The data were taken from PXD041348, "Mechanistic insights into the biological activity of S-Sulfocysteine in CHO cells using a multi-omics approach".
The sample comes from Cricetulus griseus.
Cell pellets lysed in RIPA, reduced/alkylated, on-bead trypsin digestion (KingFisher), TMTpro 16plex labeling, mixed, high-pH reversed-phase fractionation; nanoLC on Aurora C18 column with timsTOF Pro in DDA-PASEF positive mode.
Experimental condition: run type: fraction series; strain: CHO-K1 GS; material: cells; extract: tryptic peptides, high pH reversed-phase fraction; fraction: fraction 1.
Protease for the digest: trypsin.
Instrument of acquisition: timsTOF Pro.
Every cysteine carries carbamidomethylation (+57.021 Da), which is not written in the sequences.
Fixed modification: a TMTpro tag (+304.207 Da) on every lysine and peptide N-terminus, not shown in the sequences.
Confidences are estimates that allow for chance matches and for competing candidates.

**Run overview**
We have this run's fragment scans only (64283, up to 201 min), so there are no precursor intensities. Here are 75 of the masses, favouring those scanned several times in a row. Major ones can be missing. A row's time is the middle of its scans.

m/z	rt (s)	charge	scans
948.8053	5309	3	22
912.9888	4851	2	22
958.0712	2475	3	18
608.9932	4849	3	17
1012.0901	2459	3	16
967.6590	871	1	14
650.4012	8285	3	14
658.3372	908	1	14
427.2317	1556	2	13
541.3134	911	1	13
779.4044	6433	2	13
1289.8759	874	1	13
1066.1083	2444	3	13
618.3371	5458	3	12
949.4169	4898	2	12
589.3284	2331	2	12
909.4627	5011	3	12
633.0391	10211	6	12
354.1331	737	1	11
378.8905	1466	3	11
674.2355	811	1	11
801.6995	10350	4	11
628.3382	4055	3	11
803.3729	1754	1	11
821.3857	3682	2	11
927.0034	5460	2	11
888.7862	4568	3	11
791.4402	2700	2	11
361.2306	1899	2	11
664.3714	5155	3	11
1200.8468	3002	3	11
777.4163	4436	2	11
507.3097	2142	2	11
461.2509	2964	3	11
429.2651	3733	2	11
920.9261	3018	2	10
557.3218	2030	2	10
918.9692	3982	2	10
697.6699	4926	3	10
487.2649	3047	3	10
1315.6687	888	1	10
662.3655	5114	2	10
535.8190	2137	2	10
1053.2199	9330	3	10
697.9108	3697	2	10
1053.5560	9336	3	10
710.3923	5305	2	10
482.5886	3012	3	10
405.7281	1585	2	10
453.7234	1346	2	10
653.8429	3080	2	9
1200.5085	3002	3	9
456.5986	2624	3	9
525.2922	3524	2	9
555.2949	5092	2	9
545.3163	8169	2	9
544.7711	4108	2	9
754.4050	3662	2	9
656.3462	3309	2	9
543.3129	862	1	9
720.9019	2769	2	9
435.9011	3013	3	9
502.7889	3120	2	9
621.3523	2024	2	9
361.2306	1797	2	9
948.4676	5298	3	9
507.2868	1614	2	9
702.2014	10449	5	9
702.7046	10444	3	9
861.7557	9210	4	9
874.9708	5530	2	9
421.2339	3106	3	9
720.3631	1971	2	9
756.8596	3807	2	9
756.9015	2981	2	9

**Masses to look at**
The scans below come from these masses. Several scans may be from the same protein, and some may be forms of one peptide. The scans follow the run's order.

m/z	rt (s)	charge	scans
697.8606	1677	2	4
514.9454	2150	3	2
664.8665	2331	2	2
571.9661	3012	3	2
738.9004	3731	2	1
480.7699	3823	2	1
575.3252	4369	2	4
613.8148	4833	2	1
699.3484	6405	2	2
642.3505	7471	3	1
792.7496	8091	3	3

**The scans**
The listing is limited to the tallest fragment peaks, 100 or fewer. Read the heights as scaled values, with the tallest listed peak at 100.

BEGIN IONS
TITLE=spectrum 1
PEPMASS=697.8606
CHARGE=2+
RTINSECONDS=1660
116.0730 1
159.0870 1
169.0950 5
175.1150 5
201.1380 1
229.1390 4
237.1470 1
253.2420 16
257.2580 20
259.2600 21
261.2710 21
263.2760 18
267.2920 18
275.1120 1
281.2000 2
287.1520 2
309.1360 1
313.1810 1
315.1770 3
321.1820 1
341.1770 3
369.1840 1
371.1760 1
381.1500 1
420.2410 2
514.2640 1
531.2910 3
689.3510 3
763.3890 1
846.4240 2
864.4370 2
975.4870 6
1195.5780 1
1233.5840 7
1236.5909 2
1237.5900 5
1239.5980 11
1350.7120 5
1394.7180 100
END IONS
Fragment assignments: 420.24: b1, 514.26: y5-NH3, 531.29: y5, 689.35: p-NH3(2+), 763.39: b5, 846.42: b6-H2O, 864.44: b6, 975.49: y10, 1394.72: p
Call: DGGQTTPASTR, 0.90
Protein: Gelsolin (H671_6g15713, A0A061HXN7)

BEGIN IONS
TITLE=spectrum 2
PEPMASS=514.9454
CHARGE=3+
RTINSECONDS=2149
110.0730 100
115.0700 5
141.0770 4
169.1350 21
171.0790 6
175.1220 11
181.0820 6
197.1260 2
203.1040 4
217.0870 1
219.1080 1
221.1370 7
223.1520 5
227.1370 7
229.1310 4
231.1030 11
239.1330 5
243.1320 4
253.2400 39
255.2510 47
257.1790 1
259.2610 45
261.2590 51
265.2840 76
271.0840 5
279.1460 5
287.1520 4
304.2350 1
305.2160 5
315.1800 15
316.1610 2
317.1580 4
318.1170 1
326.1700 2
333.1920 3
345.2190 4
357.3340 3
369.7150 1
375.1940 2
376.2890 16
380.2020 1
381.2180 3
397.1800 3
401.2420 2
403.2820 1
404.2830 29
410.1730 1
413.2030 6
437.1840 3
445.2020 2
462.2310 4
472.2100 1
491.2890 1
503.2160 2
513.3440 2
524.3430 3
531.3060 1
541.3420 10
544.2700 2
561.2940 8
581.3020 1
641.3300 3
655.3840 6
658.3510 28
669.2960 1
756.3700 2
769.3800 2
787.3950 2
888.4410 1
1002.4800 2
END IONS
Fragment assignments: 110.07: imm(H), 115.07: y2-NH3(2+), 175.12: y1, 229.13: y2-NH3, 305.22: tag ion, 315.18: y3-H2O, 316.16: y3-NH3, 326.17: EPV internal, 333.19: y3, 369.72: b4-H2O(2+), 376.29: a1, 404.28: b1, 413.20: PVES internal, 445.20: y4-NH3, 462.23: y4, 513.34: a2, 541.34: b2, 544.27: y5-NH3, 561.29: y5, 641.33: y6-NH3, 655.38: b3, 658.35: y6, 769.38: y7-H2O, 787.40: y7, 888.44: y8, 1002.48: y9
Call: VHNTEPVESAR, 0.99
Protein: Nucleobindin-2-like protein (H671_3g8966, A0A061IH04)

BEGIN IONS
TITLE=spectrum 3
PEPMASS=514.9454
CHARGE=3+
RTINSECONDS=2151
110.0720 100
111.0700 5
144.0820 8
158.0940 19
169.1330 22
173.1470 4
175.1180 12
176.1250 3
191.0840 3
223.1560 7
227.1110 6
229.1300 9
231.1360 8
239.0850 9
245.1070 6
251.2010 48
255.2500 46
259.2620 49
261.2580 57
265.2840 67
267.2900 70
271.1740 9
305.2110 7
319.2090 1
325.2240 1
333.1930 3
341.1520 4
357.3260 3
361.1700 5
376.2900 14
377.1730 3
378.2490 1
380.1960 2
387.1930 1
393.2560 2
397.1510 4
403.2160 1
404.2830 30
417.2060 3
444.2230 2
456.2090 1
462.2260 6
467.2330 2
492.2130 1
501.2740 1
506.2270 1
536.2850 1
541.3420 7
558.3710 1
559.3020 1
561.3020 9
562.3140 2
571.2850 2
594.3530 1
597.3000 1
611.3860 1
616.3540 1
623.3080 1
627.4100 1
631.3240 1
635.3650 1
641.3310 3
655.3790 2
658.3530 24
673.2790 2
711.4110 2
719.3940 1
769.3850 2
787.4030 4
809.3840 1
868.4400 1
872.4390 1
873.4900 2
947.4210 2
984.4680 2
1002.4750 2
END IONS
The same precursor as scan 2 and at about the same time. The peaks in common include scan 2's b3, y1, y3, y4, y5, y6, y7 and y9.
Fragment assignments: 110.07: imm(H), 158.09: y1-NH3, 175.12: y1, 229.13: y2-NH3, 271.17: b2(2+), 333.19: y3, 376.29: a1, 404.28: b1, 444.22: y4-H2O, 462.23: y4, 541.34: b2, 561.30: y5, 597.30: b8-NH3(2+), 641.33: y6-NH3, 655.38: b3, 658.35: y6, 769.39: y7-H2O, 787.40: y7, 868.44: b5-NH3, 984.47: y9-H2O, 1002.48: y9
Call: VHNTEPVESAR, 0.99
Protein: Nucleobindin-2-like protein (H671_3g8966, A0A061IH04)

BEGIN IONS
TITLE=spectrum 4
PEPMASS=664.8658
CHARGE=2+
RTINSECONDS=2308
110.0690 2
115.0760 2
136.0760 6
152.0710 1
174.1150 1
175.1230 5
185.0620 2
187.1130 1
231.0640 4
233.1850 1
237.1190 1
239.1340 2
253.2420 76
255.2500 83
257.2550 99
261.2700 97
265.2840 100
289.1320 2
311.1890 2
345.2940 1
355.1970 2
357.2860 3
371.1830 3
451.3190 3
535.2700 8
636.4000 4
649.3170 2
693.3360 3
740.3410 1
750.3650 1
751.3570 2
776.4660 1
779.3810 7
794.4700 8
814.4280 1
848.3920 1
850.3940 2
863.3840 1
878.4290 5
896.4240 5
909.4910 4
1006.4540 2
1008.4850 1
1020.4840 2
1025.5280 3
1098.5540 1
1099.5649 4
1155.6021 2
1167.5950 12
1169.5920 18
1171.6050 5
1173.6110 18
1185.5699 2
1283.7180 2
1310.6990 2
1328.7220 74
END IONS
Fragment assignments: 451.32: y1, 535.27: b2, 636.40: y3, 693.34: b4, 750.37: b5, 776.47: y5-H2O, 794.47: y5, 878.43: b6, 909.49: y6, 1328.72: p
Call: DDGTGQK, 0.70
Protein: Gelsolin (H671_6g15713, A0A061HXN7), if the peptide is right

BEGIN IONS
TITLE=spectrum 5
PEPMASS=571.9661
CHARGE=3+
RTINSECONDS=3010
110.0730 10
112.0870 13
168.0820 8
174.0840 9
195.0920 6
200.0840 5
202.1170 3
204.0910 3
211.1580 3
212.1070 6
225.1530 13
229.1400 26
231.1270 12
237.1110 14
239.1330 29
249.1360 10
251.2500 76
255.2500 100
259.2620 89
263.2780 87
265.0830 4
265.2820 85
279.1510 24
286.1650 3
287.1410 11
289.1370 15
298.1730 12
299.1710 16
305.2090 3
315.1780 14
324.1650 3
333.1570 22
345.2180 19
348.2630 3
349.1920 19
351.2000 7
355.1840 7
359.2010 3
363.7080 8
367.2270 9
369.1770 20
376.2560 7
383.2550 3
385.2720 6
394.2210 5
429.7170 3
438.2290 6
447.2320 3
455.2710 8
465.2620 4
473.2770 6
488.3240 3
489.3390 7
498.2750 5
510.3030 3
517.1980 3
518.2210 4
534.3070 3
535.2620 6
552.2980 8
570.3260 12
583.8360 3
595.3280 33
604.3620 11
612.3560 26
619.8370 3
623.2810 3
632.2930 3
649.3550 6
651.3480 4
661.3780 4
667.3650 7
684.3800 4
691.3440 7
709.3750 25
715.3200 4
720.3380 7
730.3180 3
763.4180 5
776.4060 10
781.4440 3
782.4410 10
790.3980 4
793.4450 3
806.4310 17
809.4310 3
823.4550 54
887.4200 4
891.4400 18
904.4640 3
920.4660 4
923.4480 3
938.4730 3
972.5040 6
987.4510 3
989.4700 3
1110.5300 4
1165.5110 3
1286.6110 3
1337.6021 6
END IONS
Fragment assignments: 112.09: imm(R-NH3), 298.17: y5-NH3(2+), 348.26: a1, 355.18: y6-NH3(2+), 363.71: y6(2+), 376.26: b1, 489.34: b2, 498.28: y4-NH3, 595.33: y5-NH3, 604.36: b3, 612.36: y5, 661.38: b4, 709.38: y6-NH3, 776.41: b5, 806.43: y7-NH3, 823.46: y7, 891.44: b6, 920.47: y8-H2O, 938.47: y8, 1110.53: y10, 1286.61: b10
Call: ALDGDDPNPSRPR, 0.99
Protein: CD99 antigen (Cd99, A0A8C2QI94)

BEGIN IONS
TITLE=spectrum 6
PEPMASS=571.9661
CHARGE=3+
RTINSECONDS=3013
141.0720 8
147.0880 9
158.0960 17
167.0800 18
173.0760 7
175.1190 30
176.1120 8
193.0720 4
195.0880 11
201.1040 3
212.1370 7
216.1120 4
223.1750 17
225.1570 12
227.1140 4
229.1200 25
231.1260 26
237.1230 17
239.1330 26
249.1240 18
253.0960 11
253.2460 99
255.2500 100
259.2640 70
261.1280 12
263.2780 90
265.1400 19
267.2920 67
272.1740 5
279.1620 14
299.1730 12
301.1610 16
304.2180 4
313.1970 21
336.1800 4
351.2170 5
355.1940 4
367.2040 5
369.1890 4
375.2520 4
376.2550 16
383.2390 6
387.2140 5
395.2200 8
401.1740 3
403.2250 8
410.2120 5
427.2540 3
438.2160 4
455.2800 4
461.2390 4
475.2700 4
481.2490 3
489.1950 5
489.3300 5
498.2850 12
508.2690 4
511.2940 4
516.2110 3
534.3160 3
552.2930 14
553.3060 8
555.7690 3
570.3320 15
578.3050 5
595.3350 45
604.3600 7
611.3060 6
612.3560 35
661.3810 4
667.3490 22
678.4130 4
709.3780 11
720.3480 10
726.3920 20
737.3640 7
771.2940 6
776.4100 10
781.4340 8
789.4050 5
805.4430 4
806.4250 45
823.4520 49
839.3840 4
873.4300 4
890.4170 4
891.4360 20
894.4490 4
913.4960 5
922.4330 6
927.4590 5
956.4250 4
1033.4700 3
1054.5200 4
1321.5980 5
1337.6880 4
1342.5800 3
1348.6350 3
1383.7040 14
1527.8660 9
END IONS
The same precursor as scan 5 and at about the same time. Shared peaks include that scan's b1, b2, b3, b4, b5, b6, y5 and y7.
Fragment assignments: 175.12: y1, 272.17: y2, 355.19: y6-NH3(2+), 376.26: b1, 403.23: y7-H2O(2+), 489.33: b2, 498.29: y4-NH3, 555.77: y10(2+), 595.34: y5-NH3, 604.36: b3, 612.36: y5, 661.38: b4, 709.38: y6-NH3, 726.39: y6, 776.41: b5, 805.44: y7-H2O, 806.43: y7-NH3, 823.45: y7, 873.43: b6-H2O, 891.44: b6, 1321.60: y12-NH3
Call: ALDGDDPNPSRPR, 0.99
Protein: CD99 antigen (Cd99, A0A8C2QI94)

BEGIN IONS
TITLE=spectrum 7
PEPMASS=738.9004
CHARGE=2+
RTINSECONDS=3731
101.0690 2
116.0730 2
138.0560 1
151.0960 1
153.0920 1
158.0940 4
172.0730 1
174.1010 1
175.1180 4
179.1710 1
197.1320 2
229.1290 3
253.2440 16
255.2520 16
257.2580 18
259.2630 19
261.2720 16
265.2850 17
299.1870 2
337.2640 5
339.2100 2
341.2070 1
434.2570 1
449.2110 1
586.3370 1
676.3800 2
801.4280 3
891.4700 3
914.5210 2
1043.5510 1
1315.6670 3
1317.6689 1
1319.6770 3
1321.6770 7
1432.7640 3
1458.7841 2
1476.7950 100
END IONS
Fragment assignments: 158.09: y1-NH3, 175.12: y1, 434.26: b1, 586.34: y5, 676.38: b3, 801.43: y8, 891.47: b6, 914.52: y9, 1043.55: y10, 1476.80: p
Call: EELGGTPVQSR, 0.85
Protein: Gelsolin (H671_6g15713, A0A061HXN7)

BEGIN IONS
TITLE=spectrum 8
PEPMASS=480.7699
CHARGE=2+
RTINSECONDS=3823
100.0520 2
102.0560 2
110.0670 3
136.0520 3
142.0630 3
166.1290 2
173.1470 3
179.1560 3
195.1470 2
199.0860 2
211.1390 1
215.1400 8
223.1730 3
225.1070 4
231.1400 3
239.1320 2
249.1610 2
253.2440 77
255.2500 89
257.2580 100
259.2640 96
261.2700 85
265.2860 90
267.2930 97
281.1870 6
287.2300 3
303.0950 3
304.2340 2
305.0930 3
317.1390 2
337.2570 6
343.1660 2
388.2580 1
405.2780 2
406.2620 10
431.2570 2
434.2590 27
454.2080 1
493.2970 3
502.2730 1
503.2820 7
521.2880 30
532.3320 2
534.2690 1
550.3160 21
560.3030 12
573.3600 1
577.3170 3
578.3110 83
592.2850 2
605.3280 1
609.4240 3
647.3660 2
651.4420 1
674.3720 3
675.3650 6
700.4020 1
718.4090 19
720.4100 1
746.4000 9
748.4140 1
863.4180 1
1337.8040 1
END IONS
Fragment assignments: 102.06: imm(E), 215.14: y2, 406.26: a1, 434.26: b1, 493.30: a2, 503.28: b2-H2O, 521.29: b2, 550.32: a3, 560.30: b3-H2O, 578.31: b3, 647.37: a4, 675.37: b4, 718.41: a5, 746.40: b5
Call: ESGPAPV, 0.95
Protein: CD99 antigen (Cd99, A0A8C2QI94)

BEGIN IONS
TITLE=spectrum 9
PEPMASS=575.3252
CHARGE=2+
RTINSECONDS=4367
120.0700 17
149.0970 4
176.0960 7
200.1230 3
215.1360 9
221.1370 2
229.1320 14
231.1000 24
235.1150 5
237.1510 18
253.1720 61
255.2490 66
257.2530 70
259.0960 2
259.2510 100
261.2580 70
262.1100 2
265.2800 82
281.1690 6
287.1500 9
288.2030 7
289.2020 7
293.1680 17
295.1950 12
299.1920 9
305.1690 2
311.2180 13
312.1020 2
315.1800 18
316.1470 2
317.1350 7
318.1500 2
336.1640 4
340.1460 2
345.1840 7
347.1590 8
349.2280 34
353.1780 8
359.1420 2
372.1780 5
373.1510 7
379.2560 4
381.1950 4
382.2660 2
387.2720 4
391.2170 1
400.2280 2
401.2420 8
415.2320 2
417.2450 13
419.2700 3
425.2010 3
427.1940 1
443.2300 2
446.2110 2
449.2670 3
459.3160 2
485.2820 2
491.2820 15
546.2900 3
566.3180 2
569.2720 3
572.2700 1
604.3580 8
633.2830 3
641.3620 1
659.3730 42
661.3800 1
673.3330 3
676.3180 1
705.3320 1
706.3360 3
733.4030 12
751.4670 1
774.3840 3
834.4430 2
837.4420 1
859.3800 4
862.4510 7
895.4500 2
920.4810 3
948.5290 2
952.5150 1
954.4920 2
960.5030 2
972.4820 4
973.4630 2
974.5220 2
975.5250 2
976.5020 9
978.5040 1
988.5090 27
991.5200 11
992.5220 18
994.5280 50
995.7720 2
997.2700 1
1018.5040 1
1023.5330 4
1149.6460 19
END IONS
Fragment assignments: 288.20: y2, 417.25: y3, 491.28: b2, 546.29: y4, 566.32: p-H2O(2+), 604.36: b3, 641.36: y5-H2O, 659.37: y5, 733.40: b4, 774.38: y6, 862.45: b5, 975.53: b6, 1149.65: p
Call: ADIEEIR, 0.90
Protein: Nucleobindin-2-like protein (H671_3g8966, A0A061IH04)

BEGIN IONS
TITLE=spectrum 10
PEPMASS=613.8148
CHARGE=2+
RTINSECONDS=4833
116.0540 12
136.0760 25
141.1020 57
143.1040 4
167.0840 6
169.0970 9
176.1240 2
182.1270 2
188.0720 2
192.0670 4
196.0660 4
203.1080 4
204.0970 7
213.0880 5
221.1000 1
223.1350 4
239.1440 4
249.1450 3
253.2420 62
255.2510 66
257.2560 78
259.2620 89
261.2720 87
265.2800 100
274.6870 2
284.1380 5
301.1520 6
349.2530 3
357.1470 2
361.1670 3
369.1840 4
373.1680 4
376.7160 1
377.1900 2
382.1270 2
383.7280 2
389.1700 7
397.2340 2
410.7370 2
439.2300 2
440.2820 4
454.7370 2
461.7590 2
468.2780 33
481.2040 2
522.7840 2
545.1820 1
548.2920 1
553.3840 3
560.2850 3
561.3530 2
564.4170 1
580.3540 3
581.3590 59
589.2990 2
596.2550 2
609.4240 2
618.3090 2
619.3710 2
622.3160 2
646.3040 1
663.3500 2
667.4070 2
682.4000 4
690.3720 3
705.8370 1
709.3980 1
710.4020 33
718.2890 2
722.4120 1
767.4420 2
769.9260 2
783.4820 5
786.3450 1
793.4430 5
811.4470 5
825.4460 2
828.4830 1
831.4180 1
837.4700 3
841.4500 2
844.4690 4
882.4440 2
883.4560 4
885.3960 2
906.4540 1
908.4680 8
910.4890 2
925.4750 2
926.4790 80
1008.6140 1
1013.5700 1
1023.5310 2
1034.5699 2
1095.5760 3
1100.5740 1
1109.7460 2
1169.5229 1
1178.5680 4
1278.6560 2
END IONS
Fragment assignments: 136.08: imm(Y), 204.10: y2, 301.15: y3, 440.28: a1, 468.28: b1, 581.36: b2, 682.40: a3, 710.40: b3, 793.44: b4-H2O, 811.45: b4, 908.47: b5-H2O, 926.48: b5, 1023.53: b6
Call: YIETDPAN, 0.95
Protein: Gelsolin (H671_6g15713, A0A061HXN7)

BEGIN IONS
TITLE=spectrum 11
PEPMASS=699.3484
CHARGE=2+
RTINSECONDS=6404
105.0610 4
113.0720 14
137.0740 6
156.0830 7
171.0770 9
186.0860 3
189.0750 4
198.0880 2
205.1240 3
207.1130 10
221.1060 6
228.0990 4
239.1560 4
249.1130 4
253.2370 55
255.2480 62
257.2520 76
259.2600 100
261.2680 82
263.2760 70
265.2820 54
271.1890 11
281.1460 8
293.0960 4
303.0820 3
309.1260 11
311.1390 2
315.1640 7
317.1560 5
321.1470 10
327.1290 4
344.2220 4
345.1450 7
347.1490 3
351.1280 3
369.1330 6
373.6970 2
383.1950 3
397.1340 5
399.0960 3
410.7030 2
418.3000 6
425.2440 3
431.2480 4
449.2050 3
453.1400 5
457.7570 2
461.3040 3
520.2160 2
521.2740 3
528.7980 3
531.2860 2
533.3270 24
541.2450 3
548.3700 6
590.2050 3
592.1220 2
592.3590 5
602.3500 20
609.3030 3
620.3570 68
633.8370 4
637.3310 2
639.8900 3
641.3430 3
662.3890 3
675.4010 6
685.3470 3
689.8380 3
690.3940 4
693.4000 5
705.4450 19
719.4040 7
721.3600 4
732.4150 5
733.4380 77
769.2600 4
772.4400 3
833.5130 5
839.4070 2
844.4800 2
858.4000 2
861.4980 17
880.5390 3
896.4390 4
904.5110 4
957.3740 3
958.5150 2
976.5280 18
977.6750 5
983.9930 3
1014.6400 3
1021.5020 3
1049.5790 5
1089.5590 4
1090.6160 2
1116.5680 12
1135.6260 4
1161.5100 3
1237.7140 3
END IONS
Fragment assignments: 418.30: b1, 533.33: b2, 592.36: a3, 602.35: b3-H2O, 620.36: b3, 705.45: a4, 733.44: b4, 844.48: b5-NH3, 861.50: b5, 958.52: b6-H2O, 976.53: b6, 1116.57: b8-H2O
Call: LDSLQDTGMN, 0.95
Protein: Nucleobindin-2-like protein (H671_3g8966, A0A061IH04)

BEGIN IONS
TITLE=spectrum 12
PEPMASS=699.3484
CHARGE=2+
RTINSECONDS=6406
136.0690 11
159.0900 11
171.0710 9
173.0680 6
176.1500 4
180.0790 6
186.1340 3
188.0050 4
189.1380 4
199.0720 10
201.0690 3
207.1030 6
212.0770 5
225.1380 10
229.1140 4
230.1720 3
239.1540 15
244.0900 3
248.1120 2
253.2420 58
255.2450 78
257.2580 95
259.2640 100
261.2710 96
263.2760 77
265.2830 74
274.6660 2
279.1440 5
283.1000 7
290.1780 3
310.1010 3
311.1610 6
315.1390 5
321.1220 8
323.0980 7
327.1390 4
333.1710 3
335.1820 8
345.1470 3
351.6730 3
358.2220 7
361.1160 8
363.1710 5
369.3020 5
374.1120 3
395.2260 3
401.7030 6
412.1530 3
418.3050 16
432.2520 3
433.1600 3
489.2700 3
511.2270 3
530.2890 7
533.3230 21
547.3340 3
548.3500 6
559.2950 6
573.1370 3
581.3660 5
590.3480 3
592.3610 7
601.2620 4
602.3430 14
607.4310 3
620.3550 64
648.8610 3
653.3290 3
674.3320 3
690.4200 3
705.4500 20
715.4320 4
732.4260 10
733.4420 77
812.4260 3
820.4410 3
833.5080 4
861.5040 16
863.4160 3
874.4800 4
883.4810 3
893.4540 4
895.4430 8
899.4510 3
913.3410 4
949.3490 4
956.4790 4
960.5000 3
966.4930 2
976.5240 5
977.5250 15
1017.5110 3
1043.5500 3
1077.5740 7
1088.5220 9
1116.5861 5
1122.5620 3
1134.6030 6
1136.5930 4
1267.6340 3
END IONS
The same precursor as scan 11 and at about the same time. Recurring here: scan 11's b1, b2, b3, b4, b5 and b6.
Fragment assignments: 321.12: y3, 418.31: b1, 533.32: b2, 592.36: a3, 602.34: b3-H2O, 620.36: b3, 705.45: a4, 715.43: b4-H2O, 733.44: b4, 833.51: a5, 861.50: b5, 976.52: b6, 1077.57: b7, 1116.59: b8-H2O, 1134.60: b8
Call: LDSLQDTGMN, 0.99
Protein: Nucleobindin-2-like protein (H671_3g8966, A0A061IH04)

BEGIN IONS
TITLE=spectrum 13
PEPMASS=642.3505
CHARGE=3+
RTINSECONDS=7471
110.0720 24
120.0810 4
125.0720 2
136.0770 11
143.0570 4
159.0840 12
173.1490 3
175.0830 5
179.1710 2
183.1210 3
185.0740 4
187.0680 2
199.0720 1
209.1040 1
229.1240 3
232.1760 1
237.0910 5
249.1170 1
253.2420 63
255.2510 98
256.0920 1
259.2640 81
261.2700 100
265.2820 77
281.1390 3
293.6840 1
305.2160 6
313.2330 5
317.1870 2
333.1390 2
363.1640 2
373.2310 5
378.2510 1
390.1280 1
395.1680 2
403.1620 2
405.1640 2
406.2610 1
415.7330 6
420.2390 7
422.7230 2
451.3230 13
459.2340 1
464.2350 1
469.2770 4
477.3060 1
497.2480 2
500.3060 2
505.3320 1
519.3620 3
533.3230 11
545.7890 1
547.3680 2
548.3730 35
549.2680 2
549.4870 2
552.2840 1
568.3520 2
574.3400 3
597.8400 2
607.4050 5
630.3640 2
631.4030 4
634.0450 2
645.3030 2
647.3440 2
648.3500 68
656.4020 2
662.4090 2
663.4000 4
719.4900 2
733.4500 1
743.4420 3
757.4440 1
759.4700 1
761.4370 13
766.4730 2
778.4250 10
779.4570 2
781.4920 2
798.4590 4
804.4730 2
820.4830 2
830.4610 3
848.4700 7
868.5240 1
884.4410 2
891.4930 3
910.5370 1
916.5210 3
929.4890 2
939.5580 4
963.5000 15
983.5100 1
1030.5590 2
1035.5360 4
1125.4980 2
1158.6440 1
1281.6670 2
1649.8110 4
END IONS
Fragment assignments: 305.22: tag ion, 420.24: b1, 451.32: y1, 505.33: a2, 533.32: b2, 548.37: y2, 648.35: b3, 663.40: y3, 761.44: b4, 778.43: y4, 830.46: b5-H2O, 848.47: b5, 891.49: y5, 963.50: b6
Call: DLDLSDALDDPK, 0.99
Protein: CD99 antigen (Cd99, A0A8C2QI94)

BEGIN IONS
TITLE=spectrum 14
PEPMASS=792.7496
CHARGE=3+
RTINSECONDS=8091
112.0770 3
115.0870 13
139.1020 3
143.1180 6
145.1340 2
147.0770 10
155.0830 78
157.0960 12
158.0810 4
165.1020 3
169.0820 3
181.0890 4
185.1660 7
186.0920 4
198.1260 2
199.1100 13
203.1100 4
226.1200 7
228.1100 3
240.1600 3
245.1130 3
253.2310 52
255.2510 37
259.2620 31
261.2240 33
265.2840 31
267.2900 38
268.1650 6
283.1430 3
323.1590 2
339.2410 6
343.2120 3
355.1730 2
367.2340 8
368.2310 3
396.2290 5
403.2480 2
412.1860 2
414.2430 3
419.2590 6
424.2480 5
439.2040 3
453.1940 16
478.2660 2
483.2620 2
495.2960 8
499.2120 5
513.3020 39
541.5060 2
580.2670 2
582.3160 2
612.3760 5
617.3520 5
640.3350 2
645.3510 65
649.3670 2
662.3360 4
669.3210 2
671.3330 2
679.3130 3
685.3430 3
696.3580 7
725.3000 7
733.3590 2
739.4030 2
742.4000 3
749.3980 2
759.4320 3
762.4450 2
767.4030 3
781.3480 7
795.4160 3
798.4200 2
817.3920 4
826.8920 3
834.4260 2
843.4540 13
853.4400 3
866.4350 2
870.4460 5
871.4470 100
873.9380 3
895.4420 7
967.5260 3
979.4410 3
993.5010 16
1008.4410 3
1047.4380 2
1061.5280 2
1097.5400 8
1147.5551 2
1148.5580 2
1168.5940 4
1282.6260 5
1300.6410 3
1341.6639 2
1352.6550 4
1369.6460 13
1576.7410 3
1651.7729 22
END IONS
Fragment assignments: 147.08: y2, 268.17: PGI internal, 367.23: GLVP internal, 419.26: b2, 453.19: PEPE internal, 499.21: PEAGGS internal, 513.30: y6, 612.38: y7, 645.35: b4, 742.40: b5, 843.45: a6, 853.44: b6-H2O, 871.45: b6, 1097.54: b8, 1168.59: b9, 1282.63: b11, 1341.66: a12, 1369.65: b12, 1576.74: b14-H2O, 1651.77: b15
Call: GGPEPEPEAGGSPQGLVPGIVGA, 0.99
Protein: CD99 antigen (Cd99, A0A8C2QI94)

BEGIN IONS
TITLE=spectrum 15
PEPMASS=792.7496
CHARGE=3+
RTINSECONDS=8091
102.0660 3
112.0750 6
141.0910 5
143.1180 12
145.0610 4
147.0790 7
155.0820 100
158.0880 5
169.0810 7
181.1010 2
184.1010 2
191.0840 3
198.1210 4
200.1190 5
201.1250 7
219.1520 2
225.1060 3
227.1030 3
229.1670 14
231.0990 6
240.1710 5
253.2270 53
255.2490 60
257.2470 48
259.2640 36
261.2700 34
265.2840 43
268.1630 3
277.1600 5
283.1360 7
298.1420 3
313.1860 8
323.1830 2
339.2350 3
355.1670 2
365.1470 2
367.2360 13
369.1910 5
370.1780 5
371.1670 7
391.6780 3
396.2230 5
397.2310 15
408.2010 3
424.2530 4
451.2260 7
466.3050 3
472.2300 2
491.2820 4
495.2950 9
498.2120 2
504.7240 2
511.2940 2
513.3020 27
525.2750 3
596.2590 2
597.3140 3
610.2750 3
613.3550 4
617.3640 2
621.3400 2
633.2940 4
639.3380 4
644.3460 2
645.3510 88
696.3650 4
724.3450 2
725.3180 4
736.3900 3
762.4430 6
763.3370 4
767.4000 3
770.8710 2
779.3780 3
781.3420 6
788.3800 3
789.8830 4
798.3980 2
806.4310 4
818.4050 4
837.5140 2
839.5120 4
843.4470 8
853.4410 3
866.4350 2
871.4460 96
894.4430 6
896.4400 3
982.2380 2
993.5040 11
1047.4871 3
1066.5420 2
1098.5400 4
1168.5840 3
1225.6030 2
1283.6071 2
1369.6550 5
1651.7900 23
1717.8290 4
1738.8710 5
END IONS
The same precursor as scan 14 and at about the same time. Recurring here: that scan's b4, b6, b9, b12, b15, y2 and y6.
Fragment assignments: 147.08: y2, 298.14: PEA internal, 367.24: GLVP internal, 396.22: PQGL internal, 424.25: PGIVG internal, 495.30: PQGLV internal, 513.30: y6, 645.35: b4, 853.44: b6-H2O, 871.45: b6, 1168.58: b9, 1225.60: b10, 1369.66: b12, 1651.79: b15
Call: GGPEPEPEAGGSPQGLVPGIVGA, 0.90
Protein: CD99 antigen (Cd99, A0A8C2QI94)

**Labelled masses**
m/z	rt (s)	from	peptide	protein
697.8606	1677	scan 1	DGGQTTPASTR	Gelsolin (A0A061HXN7)
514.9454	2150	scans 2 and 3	VHNTEPVESAR	Nucleobindin-2-like protein (A0A061IH04)
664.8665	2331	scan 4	DDGTGQK (uncertain)	Gelsolin (A0A061HXN7), if the peptide is right
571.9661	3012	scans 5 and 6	ALDGDDPNPSRPR	Cd99
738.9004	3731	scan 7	EELGGTPVQSR	Gelsolin (A0A061HXN7)
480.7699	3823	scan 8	ESGPAPV	Cd99
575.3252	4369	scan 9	ADIEEIR	Nucleobindin-2-like protein (A0A061IH04)
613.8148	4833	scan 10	YIETDPAN	Gelsolin (A0A061HXN7)
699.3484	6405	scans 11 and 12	LDSLQDTGMN	Nucleobindin-2-like protein (A0A061IH04)
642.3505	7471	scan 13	DLDLSDALDDPK	Cd99
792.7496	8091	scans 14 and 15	GGPEPEPEAGGSPQGLVPGIVGA	Cd99

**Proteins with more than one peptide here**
- Scans 1, 7 and 10: 3 peptides of Gelsolin (H671_6g15713, A0A061HXN7). These scans cover residues 511-521, 550-560 and 726-733 of its 778 residues. Scan 4 may belong here too.
- Scans 2, 3, 9, 11 and 12: 3 peptides of Nucleobindin-2-like protein (H671_3g8966, A0A061IH04). These scans cover residues 47-57, 91-97 and 135-144 of its 444 residues.
- Scans 5, 6, 8, 13, 14 and 15: 4 peptides of CD99 antigen (Cd99, A0A8C2QI94). These scans cover residues 47-58, 79-91, 127-149 and 173-179 of its 179 residues.